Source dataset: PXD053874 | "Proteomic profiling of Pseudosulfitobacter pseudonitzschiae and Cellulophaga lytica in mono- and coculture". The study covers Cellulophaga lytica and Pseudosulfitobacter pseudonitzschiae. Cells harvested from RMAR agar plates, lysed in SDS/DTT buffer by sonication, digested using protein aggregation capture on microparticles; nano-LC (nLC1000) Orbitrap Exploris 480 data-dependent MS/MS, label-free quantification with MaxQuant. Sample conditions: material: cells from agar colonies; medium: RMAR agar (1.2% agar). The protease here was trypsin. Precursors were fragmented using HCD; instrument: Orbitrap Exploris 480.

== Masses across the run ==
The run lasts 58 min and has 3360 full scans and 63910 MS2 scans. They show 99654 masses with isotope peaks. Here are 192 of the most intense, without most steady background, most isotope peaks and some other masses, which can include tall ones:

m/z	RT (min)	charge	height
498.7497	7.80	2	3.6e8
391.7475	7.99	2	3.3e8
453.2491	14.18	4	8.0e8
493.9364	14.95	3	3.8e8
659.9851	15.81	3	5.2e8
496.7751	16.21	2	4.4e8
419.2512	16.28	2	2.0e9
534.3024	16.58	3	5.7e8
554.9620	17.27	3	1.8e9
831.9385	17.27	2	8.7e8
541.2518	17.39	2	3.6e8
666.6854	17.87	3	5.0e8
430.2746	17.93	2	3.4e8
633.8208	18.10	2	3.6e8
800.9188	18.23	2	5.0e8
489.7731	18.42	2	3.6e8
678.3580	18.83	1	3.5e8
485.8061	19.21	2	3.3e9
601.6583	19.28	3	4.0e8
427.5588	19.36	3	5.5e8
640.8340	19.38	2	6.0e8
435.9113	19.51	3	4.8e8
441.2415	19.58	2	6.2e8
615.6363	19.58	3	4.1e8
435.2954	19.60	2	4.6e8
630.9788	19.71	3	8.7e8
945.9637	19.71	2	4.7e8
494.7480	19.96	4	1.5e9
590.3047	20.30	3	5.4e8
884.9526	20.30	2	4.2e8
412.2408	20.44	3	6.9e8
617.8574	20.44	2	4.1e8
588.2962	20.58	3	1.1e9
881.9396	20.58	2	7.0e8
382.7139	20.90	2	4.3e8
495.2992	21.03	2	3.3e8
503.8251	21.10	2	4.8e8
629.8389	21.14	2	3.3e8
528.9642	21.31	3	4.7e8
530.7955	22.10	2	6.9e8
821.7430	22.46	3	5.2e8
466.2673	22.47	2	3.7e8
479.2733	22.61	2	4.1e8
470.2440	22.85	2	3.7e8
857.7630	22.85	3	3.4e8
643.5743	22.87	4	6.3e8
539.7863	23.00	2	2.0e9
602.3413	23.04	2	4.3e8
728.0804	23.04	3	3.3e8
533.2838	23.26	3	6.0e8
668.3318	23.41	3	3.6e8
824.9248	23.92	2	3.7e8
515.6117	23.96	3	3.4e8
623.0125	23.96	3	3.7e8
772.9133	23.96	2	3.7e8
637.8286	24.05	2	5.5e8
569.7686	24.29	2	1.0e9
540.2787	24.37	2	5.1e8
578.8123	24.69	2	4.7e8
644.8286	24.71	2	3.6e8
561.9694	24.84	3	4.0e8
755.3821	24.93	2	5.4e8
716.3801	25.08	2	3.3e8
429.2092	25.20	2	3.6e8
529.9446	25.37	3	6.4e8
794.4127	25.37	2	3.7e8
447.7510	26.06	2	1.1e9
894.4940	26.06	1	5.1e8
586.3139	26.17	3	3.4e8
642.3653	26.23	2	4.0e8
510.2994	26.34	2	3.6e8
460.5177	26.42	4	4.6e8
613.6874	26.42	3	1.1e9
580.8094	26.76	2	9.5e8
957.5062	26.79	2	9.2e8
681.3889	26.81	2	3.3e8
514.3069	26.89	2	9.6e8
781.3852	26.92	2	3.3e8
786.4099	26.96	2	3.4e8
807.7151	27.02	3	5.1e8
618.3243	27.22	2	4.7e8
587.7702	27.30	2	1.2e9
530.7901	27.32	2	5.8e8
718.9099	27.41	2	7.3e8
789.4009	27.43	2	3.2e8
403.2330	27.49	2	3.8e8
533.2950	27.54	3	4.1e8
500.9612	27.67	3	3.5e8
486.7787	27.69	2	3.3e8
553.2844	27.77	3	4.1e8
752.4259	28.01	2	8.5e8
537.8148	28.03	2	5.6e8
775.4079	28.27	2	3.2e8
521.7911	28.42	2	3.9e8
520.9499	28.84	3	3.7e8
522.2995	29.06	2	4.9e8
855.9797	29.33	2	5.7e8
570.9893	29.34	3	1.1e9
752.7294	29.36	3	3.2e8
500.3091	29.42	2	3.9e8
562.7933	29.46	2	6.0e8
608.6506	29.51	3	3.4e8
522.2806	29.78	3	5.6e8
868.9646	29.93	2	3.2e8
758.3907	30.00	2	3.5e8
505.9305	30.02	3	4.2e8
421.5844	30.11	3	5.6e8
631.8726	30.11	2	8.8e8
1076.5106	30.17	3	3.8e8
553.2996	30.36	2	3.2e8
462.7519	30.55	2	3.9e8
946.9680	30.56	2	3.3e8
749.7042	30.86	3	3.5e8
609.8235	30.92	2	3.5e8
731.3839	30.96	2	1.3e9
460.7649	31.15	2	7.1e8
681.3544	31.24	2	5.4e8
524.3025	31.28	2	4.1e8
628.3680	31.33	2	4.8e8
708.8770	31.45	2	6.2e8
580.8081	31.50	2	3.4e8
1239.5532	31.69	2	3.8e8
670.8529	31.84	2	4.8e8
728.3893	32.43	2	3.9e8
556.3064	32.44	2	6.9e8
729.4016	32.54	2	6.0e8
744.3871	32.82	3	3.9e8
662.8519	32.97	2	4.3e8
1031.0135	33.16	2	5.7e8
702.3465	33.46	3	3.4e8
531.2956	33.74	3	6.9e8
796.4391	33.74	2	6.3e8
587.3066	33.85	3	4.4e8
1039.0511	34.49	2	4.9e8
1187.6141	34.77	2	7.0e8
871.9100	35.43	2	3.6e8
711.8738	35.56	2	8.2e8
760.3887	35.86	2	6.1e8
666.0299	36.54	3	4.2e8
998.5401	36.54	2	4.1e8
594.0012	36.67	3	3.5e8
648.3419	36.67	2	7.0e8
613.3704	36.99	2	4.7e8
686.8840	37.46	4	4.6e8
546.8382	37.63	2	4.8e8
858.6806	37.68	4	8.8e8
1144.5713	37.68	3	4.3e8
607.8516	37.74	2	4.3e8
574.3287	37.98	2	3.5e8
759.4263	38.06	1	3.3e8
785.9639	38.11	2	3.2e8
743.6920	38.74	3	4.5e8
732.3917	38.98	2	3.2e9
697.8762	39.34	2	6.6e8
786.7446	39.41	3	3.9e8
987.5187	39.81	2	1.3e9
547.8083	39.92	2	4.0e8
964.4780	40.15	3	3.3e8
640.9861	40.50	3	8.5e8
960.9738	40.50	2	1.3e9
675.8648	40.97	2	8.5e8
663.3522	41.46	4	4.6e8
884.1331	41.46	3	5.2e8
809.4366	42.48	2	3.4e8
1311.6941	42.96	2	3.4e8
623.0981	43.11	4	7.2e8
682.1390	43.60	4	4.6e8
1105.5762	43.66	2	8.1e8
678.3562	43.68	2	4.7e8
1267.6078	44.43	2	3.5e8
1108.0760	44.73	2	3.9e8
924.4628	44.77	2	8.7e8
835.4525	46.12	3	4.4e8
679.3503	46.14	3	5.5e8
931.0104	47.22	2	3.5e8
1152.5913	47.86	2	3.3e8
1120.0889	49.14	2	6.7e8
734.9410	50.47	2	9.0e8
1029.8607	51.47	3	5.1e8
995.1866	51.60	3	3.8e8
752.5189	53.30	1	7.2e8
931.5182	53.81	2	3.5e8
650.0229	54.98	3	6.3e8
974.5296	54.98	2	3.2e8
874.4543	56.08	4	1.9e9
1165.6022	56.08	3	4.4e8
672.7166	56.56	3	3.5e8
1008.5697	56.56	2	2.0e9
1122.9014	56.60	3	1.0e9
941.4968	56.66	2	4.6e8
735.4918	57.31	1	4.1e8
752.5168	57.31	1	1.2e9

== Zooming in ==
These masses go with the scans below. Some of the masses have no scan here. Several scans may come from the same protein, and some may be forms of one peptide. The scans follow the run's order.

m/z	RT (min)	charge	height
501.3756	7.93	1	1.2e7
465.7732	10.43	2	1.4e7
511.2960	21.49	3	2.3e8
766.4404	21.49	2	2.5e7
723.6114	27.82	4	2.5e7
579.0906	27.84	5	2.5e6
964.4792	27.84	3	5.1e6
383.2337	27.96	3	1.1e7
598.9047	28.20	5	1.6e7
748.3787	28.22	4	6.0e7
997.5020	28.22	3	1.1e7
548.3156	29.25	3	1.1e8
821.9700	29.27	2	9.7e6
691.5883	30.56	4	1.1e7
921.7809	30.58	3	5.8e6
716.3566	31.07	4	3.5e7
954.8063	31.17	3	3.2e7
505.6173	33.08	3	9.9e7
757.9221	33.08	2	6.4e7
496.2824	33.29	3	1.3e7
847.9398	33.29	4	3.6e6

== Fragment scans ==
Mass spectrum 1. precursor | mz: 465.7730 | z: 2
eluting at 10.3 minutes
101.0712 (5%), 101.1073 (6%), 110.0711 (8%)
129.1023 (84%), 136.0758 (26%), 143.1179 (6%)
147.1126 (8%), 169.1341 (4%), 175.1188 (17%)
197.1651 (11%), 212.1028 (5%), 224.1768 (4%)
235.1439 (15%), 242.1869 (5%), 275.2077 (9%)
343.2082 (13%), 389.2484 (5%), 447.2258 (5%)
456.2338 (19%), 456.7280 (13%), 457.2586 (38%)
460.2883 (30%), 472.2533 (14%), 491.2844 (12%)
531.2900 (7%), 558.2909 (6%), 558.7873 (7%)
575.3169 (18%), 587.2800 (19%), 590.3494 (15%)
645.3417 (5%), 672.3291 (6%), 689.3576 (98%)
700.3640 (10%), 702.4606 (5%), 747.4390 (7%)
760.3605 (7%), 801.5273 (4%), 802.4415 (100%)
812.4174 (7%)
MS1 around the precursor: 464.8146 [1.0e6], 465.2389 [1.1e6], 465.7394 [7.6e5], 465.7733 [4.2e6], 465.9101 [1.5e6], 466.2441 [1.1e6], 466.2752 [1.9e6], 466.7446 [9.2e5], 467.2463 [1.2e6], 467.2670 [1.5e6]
Labelled peaks: y1+ at 175.1188; y3+ at 389.2484; y4+ at 460.2883; y5+ at 575.3169; y6+ at 689.3576; y7+ at 802.4415; b2+ at 242.1869; y5-NH3+ at 558.2909; y6-NH3+ at 672.3291; b2-H2O+ at 224.1768; a1+ at 101.1073; precursor-NH3++ at 457.2586
Putative IDs:
1. KLNDAITR [99%]

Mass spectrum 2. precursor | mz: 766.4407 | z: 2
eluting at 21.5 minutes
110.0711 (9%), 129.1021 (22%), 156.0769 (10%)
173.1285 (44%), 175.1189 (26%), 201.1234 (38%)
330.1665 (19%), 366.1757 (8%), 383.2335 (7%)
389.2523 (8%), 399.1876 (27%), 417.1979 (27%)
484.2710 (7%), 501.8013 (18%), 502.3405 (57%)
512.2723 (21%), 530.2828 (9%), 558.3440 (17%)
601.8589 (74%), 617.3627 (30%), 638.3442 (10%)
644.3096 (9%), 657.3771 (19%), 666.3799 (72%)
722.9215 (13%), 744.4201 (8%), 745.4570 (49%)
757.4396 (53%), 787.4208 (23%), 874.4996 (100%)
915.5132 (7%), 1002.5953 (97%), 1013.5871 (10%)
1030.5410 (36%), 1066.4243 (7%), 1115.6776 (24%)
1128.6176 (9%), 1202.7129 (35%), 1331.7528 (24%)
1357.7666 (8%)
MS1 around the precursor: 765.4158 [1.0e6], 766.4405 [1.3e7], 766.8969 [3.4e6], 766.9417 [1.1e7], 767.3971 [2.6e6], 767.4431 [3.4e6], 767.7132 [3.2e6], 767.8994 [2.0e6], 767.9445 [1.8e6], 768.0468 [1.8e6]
Labelled peaks: y1+ at 175.1189; y3+ at 389.2523; y4+ at 502.3405; y5+ at 617.3627; y6+ at 745.4570; y7+ at 874.4996; y8+ at 1002.5953; y8++ at 501.8013; y9+ at 1115.6776; y9++ at 558.3440; y10+ at 1202.7129; y10++ at 601.8589; y11+ at 1331.7528; y11++ at 666.3799; y12++ at 722.9215; b2+ at 201.1234; b3+ at 330.1665; b4+ at 417.1979; b5+ at 530.2828; b7+ at 787.4208; b8+ at 915.5132; b9+ at 1030.5410; b12+ at 1357.7666; y11-H2O++ at 657.3771; b4-H2O+ at 399.1876; b5-H2O+ at 512.2723; a2+ at 173.1285; precursor-H2O++ at 757.4396
Putative IDs:
1. SLESLKEKDLTIR [99%]

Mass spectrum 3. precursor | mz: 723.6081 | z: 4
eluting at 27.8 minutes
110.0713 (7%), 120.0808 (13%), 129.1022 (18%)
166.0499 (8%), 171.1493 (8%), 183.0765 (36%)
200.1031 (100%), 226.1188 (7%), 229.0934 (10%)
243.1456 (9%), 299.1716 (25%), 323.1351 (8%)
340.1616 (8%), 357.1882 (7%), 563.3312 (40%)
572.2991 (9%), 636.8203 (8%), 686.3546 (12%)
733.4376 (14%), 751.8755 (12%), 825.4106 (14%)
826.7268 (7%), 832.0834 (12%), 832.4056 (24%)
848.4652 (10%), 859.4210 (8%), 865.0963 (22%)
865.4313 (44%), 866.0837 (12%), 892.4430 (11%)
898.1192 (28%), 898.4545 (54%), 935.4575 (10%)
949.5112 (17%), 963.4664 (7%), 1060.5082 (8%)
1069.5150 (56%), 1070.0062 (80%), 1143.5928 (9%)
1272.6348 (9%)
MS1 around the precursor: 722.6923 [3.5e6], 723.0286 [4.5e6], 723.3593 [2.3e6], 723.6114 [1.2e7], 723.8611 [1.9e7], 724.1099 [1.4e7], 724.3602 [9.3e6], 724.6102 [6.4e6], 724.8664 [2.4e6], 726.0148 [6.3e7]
Labelled peaks: y4+ at 563.3312; y6+ at 733.4376; y7+ at 848.4652; y8+ at 949.5112; y10+ at 1143.5928; y10++ at 572.2991; y11+ at 1272.6348; y11++ at 636.8203; y12++ at 686.3546; y13++ at 751.8755; y14++ at 825.4106; y16++ at 963.4664; y18++ at 1069.5150; y22+++ at 865.0963; y23+++ at 898.1192; b2+ at 200.1031; b3+ at 299.1716; y1-H2O+ at 129.1022; y18-H2O++ at 1060.5082; b2-NH3+ at 183.0765; int NN at 229.0934; int NK at 243.1456; int NNK at 357.1882; immonium H at 110.0713; immonium F at 120.0808; y22+++ M+1 at 865.4313; y23+++ M+1 at 898.4545
Putative IDs:
1. AQVVNNKPDFEFMVEGHTDAVPYRK [99%]

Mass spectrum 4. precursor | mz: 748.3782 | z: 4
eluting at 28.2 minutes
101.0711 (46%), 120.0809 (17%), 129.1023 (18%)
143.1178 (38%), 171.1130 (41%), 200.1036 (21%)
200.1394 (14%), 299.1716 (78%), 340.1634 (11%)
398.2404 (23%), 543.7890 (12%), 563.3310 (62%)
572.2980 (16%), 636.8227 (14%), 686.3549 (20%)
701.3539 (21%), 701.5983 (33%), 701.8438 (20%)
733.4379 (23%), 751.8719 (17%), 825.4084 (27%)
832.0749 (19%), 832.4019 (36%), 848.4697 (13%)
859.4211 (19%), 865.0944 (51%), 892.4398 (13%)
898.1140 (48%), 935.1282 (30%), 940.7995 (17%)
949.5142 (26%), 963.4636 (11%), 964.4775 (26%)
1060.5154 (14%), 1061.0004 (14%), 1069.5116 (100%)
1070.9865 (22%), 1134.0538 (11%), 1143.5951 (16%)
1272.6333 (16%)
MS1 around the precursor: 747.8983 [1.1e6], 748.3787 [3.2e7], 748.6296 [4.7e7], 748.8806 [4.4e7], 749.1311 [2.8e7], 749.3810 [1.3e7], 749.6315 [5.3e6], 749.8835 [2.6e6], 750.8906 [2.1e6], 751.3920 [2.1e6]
Against scan 3, the neutral mass is about 99.08 Da heavier. Shared peaks include that scan's y11++, y12++, y13++, y14++, y16++, y18++, y22+++ and y23+++.
Labelled peaks: y4+ at 563.3310; y6+ at 733.4379; y7+ at 848.4697; y8+ at 949.5142; y9++ at 543.7890; y10+ at 1143.5951; y10++ at 572.2980; y11+ at 1272.6333; y11++ at 636.8227; y12++ at 686.3549; y13++ at 751.8719; y14++ at 825.4084; y16++ at 963.4636; y18++ at 1069.5116; y21+++ at 832.0749; y22+++ at 865.0944; y23+++ at 898.1140; y24+++ at 940.7995; y25+++ at 964.4775; b2+ at 171.1130; b3+ at 299.1716; b4+ at 398.2404; y1-H2O+ at 129.1023; y18-NH3++ at 1061.0004; a2+ at 143.1178; int AQ at 200.1036; immonium Q at 101.0711; immonium F at 120.0809; y21+++ M+1 at 832.4019
Putative IDs:
1. VAQVVNNKPDFEFMVEGHTDAVPYRK [99%]

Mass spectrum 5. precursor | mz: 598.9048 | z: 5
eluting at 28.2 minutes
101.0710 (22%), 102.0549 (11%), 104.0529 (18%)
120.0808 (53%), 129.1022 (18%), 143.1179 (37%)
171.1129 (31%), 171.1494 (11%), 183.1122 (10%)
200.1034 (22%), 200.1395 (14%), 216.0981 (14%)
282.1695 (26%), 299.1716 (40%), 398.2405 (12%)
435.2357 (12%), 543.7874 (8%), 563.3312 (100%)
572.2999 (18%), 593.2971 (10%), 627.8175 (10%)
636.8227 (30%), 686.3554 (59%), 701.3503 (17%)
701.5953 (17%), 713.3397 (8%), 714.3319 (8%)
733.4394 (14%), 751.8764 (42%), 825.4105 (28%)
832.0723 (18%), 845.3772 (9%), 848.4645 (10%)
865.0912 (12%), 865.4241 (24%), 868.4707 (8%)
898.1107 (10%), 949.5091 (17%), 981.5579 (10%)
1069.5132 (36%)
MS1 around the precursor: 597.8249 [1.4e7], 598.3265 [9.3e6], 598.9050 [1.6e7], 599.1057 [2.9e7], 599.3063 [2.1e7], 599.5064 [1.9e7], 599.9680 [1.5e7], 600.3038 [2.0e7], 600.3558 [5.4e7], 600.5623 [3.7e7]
The same neutral mass as scan 4, in a different charge state and at about the same time. The peaks in common include that scan's y11++, y12++, y13++, y14++, y18++, y21+++, y22+++ and y23+++.
Labelled peaks: y4+ at 563.3312; y4++ at 282.1695; y6+ at 733.4394; y7+ at 848.4645; y8+ at 949.5091; y9++ at 543.7874; y10++ at 572.2999; y11++ at 636.8227; y12++ at 686.3554; y13++ at 751.8764; y14++ at 825.4105; y18++ at 1069.5132; y18+++ at 713.3397; y21+++ at 832.0723; y22+++ at 865.0912; y23+++ at 898.1107; b2+ at 171.1129; b3+ at 299.1716; b4+ at 398.2405; y1-H2O+ at 129.1022; y11-H2O++ at 627.8175; a2+ at 143.1179; int AQ at 200.1034; immonium Q at 101.0710; immonium E at 102.0549; immonium M at 104.0529; immonium F at 120.0808; y22+++ M+1 at 865.4241
Putative IDs:
1. VAQVVNNKPDFEFMVEGHTDAVPYRK [99%]

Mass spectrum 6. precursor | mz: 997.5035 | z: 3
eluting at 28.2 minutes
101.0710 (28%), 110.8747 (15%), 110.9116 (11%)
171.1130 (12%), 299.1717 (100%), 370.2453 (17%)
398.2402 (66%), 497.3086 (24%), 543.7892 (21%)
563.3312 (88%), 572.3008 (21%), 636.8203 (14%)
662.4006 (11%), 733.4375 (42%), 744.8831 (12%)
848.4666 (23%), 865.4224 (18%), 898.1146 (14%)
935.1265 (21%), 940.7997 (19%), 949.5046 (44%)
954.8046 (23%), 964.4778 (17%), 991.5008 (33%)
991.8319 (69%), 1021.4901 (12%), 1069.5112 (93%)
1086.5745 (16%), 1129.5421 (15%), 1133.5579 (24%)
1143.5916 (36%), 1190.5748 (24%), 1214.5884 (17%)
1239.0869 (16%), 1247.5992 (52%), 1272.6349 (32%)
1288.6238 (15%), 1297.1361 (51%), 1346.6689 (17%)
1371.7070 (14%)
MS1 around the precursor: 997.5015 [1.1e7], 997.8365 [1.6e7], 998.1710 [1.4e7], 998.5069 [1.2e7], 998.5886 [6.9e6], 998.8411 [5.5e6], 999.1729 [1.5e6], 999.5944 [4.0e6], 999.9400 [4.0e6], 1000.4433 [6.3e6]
The same neutral mass as scan 5, in a different charge state and at about the same time. Shared peaks include scan 5's y6+, y7+, y8+, y9++, y10++, y11++, y18++ and y23+++.
Labelled peaks: y4+ at 563.3312; y5+ at 662.4006; y6+ at 733.4375; y7+ at 848.4666; y8+ at 949.5046; y9+ at 1086.5745; y9++ at 543.7892; y10+ at 1143.5916; y10++ at 572.3008; y11+ at 1272.6349; y11++ at 636.8203; y12+ at 1371.7070; y18++ at 1069.5112; y19++ at 1133.5579; y20++ at 1190.5748; y21++ at 1247.5992; y22++ at 1297.1361; y23++ at 1346.6689; y23+++ at 898.1146; y24+++ at 940.7997; y25+++ at 964.4778; b2+ at 171.1130; b3+ at 299.1717; b4+ at 398.2402; b5+ at 497.3086; b13++ at 744.8831; b18++ at 1021.4901; b20++ at 1129.5421; b22++ at 1214.5884; y21-NH3++ at 1239.0869; y22-NH3++ at 1288.6238; a4+ at 370.2453; precursor-H2O+++ at 991.5008; precursor-NH3+++ at 991.8319; immonium Q at 101.0710
Putative IDs:
1. VAQVVNNKPDFEFMVEGHTDAVPYRK [99%]

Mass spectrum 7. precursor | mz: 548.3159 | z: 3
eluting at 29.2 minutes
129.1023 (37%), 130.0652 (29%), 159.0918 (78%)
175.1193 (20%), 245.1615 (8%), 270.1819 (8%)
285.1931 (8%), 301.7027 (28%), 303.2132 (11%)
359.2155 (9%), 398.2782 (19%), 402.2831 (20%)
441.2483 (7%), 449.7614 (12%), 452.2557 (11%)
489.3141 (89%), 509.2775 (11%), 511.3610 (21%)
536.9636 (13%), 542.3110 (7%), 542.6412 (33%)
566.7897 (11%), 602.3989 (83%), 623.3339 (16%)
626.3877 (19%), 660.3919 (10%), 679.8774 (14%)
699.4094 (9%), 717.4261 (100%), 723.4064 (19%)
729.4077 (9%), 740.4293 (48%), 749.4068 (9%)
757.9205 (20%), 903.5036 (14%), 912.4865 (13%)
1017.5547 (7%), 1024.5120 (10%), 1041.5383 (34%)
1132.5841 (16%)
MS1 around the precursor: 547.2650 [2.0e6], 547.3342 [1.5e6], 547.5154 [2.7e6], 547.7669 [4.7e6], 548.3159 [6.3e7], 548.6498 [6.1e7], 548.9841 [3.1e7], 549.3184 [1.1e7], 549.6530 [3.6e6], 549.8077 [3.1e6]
Labelled peaks: y1+ at 175.1193; y2+ at 303.2132; y3+ at 402.2831; y4+ at 489.3141; y4++ at 245.1615; y5+ at 602.3989; y5++ at 301.7027; y6+ at 717.4261; y6++ at 359.2155; y7+ at 903.5036; y7++ at 452.2557; y8+ at 1017.5547; y8++ at 509.2775; y9+ at 1132.5841; y9++ at 566.7897; y10++ at 623.3339; y11++ at 679.8774; y12++ at 729.4077; y13++ at 757.9205; b3+ at 285.1931; b4+ at 398.2782; b5+ at 511.3610; b6+ at 626.3877; b7+ at 740.4293; b9+ at 1041.5383; y6-H2O+ at 699.4094; y13-NH3++ at 749.4068; b7-NH3+ at 723.4064; b9-NH3+ at 1024.5120; precursor-H2O+++ at 542.3110; precursor-NH3+++ at 542.6412; int GVL at 270.1819; immonium W at 159.0918
Putative IDs:
1. KGVLLDNWDLSVKR [99%]

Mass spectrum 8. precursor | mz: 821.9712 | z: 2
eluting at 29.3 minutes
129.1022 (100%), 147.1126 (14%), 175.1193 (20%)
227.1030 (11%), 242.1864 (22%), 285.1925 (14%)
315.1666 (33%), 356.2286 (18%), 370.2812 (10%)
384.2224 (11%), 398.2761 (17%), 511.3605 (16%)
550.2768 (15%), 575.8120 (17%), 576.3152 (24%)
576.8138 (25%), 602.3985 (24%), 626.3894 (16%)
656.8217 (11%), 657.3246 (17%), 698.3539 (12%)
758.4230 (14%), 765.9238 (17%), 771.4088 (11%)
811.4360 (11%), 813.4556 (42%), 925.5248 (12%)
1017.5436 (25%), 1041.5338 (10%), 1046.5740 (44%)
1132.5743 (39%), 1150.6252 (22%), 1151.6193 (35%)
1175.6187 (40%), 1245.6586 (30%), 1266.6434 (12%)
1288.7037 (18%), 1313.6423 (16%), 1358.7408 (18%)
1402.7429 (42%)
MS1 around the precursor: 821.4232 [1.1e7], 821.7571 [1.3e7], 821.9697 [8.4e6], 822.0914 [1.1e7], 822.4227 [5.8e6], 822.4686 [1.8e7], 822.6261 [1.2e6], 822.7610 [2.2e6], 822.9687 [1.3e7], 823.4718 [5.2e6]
Same neutral mass as scan 7, in a different charge state and at about the same time. The peaks in common include scan 7's b4+, b5+, b6+, b9+, y1+, y5+, y8+ and y9+.
Labelled peaks: y1+ at 175.1193; y5+ at 602.3985; y8+ at 1017.5436; y9+ at 1132.5743; y10+ at 1245.6586; y11+ at 1358.7408; b3+ at 285.1925; b4+ at 398.2761; b5+ at 511.3605; b6+ at 626.3894; b9+ at 1041.5338; a4+ at 370.2812; precursor-NH3++ at 813.4556
Putative IDs:
1. KGVLLDNWDLSVKR [90%]

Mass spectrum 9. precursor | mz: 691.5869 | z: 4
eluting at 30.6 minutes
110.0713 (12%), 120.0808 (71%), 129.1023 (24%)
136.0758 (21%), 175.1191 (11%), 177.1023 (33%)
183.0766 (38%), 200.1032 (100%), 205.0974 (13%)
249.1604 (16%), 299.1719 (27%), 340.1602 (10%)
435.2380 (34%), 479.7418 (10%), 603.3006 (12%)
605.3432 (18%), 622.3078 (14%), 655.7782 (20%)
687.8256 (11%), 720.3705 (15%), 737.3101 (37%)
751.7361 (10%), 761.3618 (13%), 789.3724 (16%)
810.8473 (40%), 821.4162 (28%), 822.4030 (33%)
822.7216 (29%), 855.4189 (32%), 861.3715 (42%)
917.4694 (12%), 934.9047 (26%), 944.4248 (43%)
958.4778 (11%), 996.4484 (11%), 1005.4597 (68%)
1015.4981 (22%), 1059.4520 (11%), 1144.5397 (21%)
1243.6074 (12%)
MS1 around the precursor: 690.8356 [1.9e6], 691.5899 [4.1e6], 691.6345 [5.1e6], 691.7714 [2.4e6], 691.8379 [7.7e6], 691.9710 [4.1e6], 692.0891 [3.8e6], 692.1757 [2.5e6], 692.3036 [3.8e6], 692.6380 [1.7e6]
Against scan 3, this peptide measures about 128.08 Da lighter. The peaks in common include that scan's b2+ and b3+. Moved by the same mass: that scan's y4+ to 435.2380 (y3+ here), y6+ to 605.3432 (y5+ here), y7+ to 720.3705 (y6+ here), y8+ to 821.4162 (y7+ here), y10+ to 1015.4981 (y9+ here).
Labelled peaks: y1+ at 175.1191; y3+ at 435.2380; y5+ at 605.3432; y6+ at 720.3705; y7+ at 821.4162; y8+ at 958.4778; y8++ at 479.7418; y9+ at 1015.4981; y10+ at 1144.5397; y11+ at 1243.6074; y11++ at 622.3078; y12++ at 687.8256; y13++ at 761.3618; y17++ at 1005.4597; y20+++ at 789.3724; y22+++ at 855.4189; b2+ at 200.1032; b3+ at 299.1719; y17-H2O++ at 996.4484; b2-NH3+ at 183.0766; immonium H at 110.0713; immonium F at 120.0808; immonium Y at 136.0758
Putative IDs:
1. AQVVNNKPDFEFMVEGHTDAVPYR [99%]

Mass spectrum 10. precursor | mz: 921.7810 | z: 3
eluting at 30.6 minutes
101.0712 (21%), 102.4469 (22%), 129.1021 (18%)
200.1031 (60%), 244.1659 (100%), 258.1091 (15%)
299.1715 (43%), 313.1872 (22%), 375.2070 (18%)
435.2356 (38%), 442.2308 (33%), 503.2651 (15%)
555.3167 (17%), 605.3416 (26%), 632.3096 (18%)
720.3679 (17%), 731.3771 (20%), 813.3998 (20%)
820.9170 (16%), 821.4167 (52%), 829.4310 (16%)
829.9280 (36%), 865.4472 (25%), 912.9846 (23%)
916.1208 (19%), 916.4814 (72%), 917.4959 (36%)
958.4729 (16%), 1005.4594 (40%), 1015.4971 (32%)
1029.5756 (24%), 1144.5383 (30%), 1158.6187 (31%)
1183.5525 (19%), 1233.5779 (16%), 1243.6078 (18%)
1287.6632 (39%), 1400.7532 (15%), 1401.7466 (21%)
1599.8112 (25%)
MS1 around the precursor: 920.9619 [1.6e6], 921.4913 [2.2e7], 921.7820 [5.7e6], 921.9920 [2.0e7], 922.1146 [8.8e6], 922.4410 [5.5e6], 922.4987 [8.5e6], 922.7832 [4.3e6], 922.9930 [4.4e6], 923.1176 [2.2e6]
Same neutral mass as scan 9, at another charge and at about the same time. Shared peaks include scan 9's y5+, y6+, y7+, y8+, y9+, y10+, y11+ and y17++.
Labelled peaks: y3+ at 435.2356; y5+ at 605.3416; y6+ at 720.3679; y7+ at 821.4167; y8+ at 958.4729; y9+ at 1015.4971; y10+ at 1144.5383; y11+ at 1243.6078; y17++ at 1005.4594; y20++ at 1183.5525; b2+ at 200.1031; b3+ at 299.1715; int VVN at 313.1872; immonium Q at 101.0712
Putative IDs:
1. AQVVNNKPDFEFMVEGHTDAVPYR [99%]

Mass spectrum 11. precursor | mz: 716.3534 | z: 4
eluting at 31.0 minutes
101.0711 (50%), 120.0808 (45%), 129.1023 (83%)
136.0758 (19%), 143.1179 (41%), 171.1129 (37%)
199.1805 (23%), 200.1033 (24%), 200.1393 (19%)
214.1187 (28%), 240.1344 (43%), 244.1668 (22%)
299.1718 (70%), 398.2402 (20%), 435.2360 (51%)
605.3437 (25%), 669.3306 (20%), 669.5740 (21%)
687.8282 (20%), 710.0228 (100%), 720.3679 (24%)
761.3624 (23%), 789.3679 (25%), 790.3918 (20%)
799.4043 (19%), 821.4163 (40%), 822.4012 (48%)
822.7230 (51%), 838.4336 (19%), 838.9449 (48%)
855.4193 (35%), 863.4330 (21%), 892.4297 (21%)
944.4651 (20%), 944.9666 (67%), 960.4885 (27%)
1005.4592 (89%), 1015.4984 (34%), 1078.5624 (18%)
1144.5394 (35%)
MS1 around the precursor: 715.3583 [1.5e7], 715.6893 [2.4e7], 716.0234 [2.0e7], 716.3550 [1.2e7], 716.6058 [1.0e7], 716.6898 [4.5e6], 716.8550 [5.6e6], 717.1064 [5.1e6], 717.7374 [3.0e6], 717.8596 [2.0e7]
Against scan 10, this peptide measures about 99.06 Da heavier. The peaks in common include scan 10's y3+, y5+, y6+, y7+, y9+, y10+ and y17++. Moved by the same mass: scan 10's b2+ to 299.1718 (b3+ here), b3+ to 398.2402 (b4+ here).
Labelled peaks: y3+ at 435.2360; y5+ at 605.3437; y6+ at 720.3679; y7+ at 821.4163; y9+ at 1015.4984; y10+ at 1144.5394; y12++ at 687.8282; y13++ at 761.3624; y17++ at 1005.4592; y20+++ at 789.3679; y22+++ at 855.4193; b2+ at 171.1129; b3+ at 299.1718; b4+ at 398.2402; a2+ at 143.1179; int AQ at 200.1033; int VN at 214.1187; immonium Q at 101.0711; immonium F at 120.0808; immonium Y at 136.0758
Putative IDs:
1. VAQVVNNKPDFEFMVEGHTDAVPYR [99%]

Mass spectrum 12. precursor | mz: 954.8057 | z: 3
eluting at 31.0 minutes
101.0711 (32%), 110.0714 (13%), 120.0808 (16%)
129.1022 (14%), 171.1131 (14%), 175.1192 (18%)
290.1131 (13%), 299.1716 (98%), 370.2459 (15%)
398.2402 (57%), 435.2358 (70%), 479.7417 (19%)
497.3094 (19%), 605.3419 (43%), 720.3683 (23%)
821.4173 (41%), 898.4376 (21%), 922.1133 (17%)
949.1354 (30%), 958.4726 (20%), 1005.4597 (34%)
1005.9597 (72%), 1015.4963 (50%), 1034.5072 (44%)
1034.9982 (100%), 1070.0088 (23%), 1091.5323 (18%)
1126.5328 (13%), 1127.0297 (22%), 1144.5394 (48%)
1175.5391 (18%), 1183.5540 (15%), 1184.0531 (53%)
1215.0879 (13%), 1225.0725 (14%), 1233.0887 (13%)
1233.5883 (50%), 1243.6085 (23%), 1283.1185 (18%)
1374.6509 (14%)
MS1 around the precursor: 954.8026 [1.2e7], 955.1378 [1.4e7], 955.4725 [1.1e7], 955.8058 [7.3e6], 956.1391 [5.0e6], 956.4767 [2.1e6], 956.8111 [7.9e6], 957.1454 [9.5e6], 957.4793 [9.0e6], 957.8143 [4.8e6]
Same neutral mass as scan 11, in a different charge state and at about the same time. Shared peaks include that scan's b4+, y3+, y5+, y6+, y7+, y9+, y10+ and y17++.
Labelled peaks: y1+ at 175.1192; y3+ at 435.2358; y5+ at 605.3419; y6+ at 720.3683; y7+ at 821.4173; y8+ at 958.4726; y8++ at 479.7417; y9+ at 1015.4963; y10+ at 1144.5394; y11+ at 1243.6085; y12+ at 1374.6509; y17++ at 1005.4597; y19++ at 1126.5328; y20++ at 1183.5540; y21++ at 1233.0887; b2+ at 171.1131; b3+ at 299.1716; b4+ at 398.2402; b5+ at 497.3094; a4+ at 370.2459; precursor-NH3+++ at 949.1354; immonium Q at 101.0711; immonium H at 110.0714; immonium F at 120.0808; y17++ M+1 at 1005.9597; y19++ M+1 at 1127.0297
Putative IDs:
1. VAQVVNNKPDFEFMVEGHTDAVPYR [99%]

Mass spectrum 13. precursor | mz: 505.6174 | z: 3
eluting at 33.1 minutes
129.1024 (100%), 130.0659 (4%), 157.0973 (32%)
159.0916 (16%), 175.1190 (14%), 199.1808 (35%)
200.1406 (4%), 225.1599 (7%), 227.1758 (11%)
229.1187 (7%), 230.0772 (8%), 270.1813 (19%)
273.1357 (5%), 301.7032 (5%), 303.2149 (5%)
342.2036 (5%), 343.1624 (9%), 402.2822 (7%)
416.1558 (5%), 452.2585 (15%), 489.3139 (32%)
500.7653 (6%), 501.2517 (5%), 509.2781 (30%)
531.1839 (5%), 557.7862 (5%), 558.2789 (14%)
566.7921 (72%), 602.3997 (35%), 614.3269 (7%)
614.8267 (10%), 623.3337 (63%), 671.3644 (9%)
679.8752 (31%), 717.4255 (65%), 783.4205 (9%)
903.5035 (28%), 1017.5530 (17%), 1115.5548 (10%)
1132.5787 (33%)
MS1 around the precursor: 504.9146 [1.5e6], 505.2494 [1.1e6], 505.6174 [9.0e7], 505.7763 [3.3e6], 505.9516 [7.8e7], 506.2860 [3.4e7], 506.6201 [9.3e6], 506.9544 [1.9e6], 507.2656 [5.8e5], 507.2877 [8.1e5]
Relative to scan 7, the neutral mass is about 128.10 Da lighter. Shared peaks include that scan's y7+, y7++, y8+, y8++, y9+, y9++, y10++ and y11++. Shifted by that mass: that scan's b3+ to 157.0973 (b2+ here), b4+ to 270.1813 (b3+ here).
Labelled peaks: y1+ at 175.1190; y2+ at 303.2149; y3+ at 402.2822; y4+ at 489.3139; y5+ at 602.3997; y5++ at 301.7032; y6+ at 717.4255; y7+ at 903.5035; y7++ at 452.2585; y8+ at 1017.5530; y8++ at 509.2781; y9+ at 1132.5787; y9++ at 566.7921; y10++ at 623.3337; y11++ at 679.8752; b2+ at 157.0973; b3+ at 270.1813; y8-NH3++ at 500.7653; y9-NH3+ at 1115.5548; y9-H2O++ at 557.7862; y9-NH3++ at 558.2789; y10-H2O++ at 614.3269; y11-NH3++ at 671.3644; a2+ at 129.1024; int LL-CO at 199.1808; int LL at 227.1758; int LD at 229.1187; int DN at 230.0772; int LLD at 342.2036; int LDN at 343.1624; int DNW at 416.1558; int DNWD at 531.1839; immonium W at 159.0916
Putative IDs:
1. GVLLDNWDLSVKR [99%]

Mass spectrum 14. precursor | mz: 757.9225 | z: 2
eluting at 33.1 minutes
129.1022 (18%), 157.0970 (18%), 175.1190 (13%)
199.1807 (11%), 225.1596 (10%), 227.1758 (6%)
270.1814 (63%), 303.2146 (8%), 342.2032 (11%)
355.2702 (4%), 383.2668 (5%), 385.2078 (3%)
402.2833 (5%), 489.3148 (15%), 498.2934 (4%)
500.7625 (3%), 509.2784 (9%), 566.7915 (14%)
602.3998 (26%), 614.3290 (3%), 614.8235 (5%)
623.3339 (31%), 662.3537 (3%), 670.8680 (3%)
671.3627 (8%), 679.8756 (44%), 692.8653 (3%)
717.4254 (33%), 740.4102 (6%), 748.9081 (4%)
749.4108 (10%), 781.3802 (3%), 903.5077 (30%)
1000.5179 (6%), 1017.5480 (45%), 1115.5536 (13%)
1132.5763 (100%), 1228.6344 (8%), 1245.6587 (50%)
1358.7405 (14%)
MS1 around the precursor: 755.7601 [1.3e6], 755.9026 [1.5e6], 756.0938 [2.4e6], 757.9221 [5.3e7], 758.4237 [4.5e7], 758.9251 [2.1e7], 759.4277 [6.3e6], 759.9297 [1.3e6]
Same neutral mass as scan 13, in a different charge state and at about the same time. Recurring here: that scan's y6+, y7+, y8+, y8++, y9+, y9++, y10++ and y11++.
Labelled peaks: y1+ at 175.1190; y2+ at 303.2146; y3+ at 402.2833; y4+ at 489.3148; y5+ at 602.3998; y6+ at 717.4254; y7+ at 903.5077; y8+ at 1017.5480; y8++ at 509.2784; y9+ at 1132.5763; y9++ at 566.7915; y10+ at 1245.6587; y10++ at 623.3339; y11+ at 1358.7405; y11++ at 679.8756; b2+ at 157.0970; b3+ at 270.1814; b4+ at 383.2668; b5+ at 498.2934; b12++ at 670.8680; y8-NH3+ at 1000.5179; y8-NH3++ at 500.7625; y9-NH3+ at 1115.5536; y10-NH3+ at 1228.6344; y10-H2O++ at 614.3290; y10-NH3++ at 614.8235; y11-NH3++ at 671.3627; b12-NH3++ at 662.3537; a2+ at 129.1022; a4+ at 355.2702; precursor-NH3++ at 749.4108; int LL-CO at 199.1807; int LL at 227.1758; int LLD at 342.2032
Putative IDs:
1. GVLLDNWDLSVKR [99%]

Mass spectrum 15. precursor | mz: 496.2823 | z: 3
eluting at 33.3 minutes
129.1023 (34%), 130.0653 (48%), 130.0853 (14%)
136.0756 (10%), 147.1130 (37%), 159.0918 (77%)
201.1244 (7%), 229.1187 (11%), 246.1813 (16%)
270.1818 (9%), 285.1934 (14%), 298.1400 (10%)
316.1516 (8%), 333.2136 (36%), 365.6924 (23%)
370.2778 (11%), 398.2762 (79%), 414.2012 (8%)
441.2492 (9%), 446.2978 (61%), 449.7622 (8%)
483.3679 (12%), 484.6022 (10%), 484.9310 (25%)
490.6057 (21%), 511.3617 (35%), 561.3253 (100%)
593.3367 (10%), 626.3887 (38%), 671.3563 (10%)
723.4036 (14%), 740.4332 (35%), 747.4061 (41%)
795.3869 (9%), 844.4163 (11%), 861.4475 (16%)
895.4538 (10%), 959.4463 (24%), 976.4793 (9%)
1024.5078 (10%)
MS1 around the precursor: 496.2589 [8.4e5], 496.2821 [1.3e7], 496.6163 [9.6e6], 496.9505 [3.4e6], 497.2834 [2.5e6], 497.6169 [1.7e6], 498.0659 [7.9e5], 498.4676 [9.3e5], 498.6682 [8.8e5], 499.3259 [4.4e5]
Compared with scan 7, the neutral mass is about 156.10 Da lighter. Recurring here: scan 7's b3+, b4+, b5+, b6+ and b7+. Shifted by that mass: that scan's y2+ to 147.1130 (y1+ here), y3+ to 246.1813 (y2+ here), y4+ to 333.2136 (y3+ here), y5+ to 446.2978 (y4+ here), y6+ to 561.3253 (y5+ here).
Labelled peaks: y1+ at 147.1130; y2+ at 246.1813; y3+ at 333.2136; y4+ at 446.2978; y5+ at 561.3253; y6+ at 747.4061; y7+ at 861.4475; y8+ at 976.4793; b3+ at 285.1934; b4+ at 398.2762; b5+ at 511.3617; b6+ at 626.3887; b7+ at 740.4332; y1-H2O+ at 129.1023; y1-NH3+ at 130.0853; y6-NH3++ at 365.6924; y7-NH3+ at 844.4163; y8-NH3+ at 959.4463; y12-NH3++ at 671.3563; b7-NH3+ at 723.4036; b9-NH3+ at 1024.5078; a5+ at 483.3679; precursor-NH3+++ at 490.6057; int LS at 201.1244; int LD at 229.1187; int GVL at 270.1818; int DLS-H2O at 298.1400; int DLS at 316.1516; immonium W at 159.0918
Putative IDs:
1. KGVLLDNWDLSVK [99%]

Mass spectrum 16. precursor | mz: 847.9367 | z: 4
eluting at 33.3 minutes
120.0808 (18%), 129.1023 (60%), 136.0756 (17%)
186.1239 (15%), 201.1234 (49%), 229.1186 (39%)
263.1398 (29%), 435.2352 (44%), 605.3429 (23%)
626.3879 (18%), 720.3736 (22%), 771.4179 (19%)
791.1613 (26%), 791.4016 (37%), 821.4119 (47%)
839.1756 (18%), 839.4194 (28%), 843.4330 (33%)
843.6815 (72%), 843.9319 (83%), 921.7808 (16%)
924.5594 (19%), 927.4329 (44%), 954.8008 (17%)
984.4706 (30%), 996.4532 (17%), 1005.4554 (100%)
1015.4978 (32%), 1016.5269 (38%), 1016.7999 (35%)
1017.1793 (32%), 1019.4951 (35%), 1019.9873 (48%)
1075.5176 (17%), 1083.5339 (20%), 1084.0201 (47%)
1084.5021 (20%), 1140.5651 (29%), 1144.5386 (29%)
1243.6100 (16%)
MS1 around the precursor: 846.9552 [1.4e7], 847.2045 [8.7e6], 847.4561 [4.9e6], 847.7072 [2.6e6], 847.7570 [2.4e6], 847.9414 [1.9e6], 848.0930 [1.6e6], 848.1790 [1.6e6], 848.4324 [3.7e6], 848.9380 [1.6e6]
Against scan 12, the neutral mass is about 526.32 Da heavier. Recurring here: scan 12's y3+, y5+, y6+, y7+, y9+, y10+, y11+ and y17++. Shifted by that mass: scan 12's b4+ to 924.5594 (b9+ here).
Labelled peaks: y3+ at 435.2352; y5+ at 605.3429; y6+ at 720.3736; y7+ at 821.4119; y9+ at 1015.4978; y10+ at 1144.5386; y11+ at 1243.6100; y17++ at 1005.4554; y24+++ at 921.7808; y25+++ at 954.8008; b2+ at 229.1186; b6+ at 626.3879; b9+ at 924.5594; y17-H2O++ at 996.4532; a2+ at 201.1234; precursor-H2O++++ at 843.4330; precursor-NH3++++ at 843.6815; int GK at 186.1239; immonium F at 120.0808; immonium Y at 136.0756; precursor-NH3++++ M+1 at 843.9319
Putative IDs:
1. EVLGKVAQVVNNKPDFEFMVEGHTDAVPYR [90%]

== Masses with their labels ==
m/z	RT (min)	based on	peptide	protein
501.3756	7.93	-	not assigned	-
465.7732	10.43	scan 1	KLNDAITR	OmpA/MotB domain protein (F0RB14)
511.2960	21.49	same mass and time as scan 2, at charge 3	SLESLKEKDLTIR	OmpA/MotB domain protein (F0RB14)
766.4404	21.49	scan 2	SLESLKEKDLTIR	OmpA/MotB domain protein (F0RB14)
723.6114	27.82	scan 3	AQVVNNKPDFEFMVEGHTDAVPYRK	OmpA/MotB domain protein (F0RB14)
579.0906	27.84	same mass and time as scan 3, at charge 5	AQVVNNKPDFEFMVEGHTDAVPYRK	OmpA/MotB domain protein (F0RB14)
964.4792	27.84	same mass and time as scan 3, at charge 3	AQVVNNKPDFEFMVEGHTDAVPYRK	OmpA/MotB domain protein (F0RB14)
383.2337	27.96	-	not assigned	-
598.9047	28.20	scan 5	VAQVVNNKPDFEFMVEGHTDAVPYRK	OmpA/MotB domain protein (F0RB14)
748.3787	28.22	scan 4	VAQVVNNKPDFEFMVEGHTDAVPYRK	OmpA/MotB domain protein (F0RB14)
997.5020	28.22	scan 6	VAQVVNNKPDFEFMVEGHTDAVPYRK	OmpA/MotB domain protein (F0RB14)
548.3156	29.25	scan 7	KGVLLDNWDLSVKR	OmpA/MotB domain protein (F0RB14)
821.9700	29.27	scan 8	KGVLLDNWDLSVKR	OmpA/MotB domain protein (F0RB14)
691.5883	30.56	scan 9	AQVVNNKPDFEFMVEGHTDAVPYR	OmpA/MotB domain protein (F0RB14)
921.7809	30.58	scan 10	AQVVNNKPDFEFMVEGHTDAVPYR	OmpA/MotB domain protein (F0RB14)
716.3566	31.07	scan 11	VAQVVNNKPDFEFMVEGHTDAVPYR	OmpA/MotB domain protein (F0RB14)
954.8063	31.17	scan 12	VAQVVNNKPDFEFMVEGHTDAVPYR	OmpA/MotB domain protein (F0RB14)
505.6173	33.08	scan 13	GVLLDNWDLSVKR	OmpA/MotB domain protein (F0RB14)
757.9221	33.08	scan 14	GVLLDNWDLSVKR	OmpA/MotB domain protein (F0RB14)
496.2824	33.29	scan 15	KGVLLDNWDLSVK	OmpA/MotB domain protein (F0RB14)
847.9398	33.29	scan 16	EVLGKVAQVVNNKPDFEFMVEGHTDAVPYR	OmpA/MotB domain protein (F0RB14)

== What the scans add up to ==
- Scans 1, 2, 3, 4, 5, 6, 7, 8, 9, 10, 11, 12, 13, 14, 15 and 16: 10 peptides of OmpA/MotB domain protein (Celly_2774, F0RB14). These scans cover residues 99-119 and 175-218 of its 285 residues.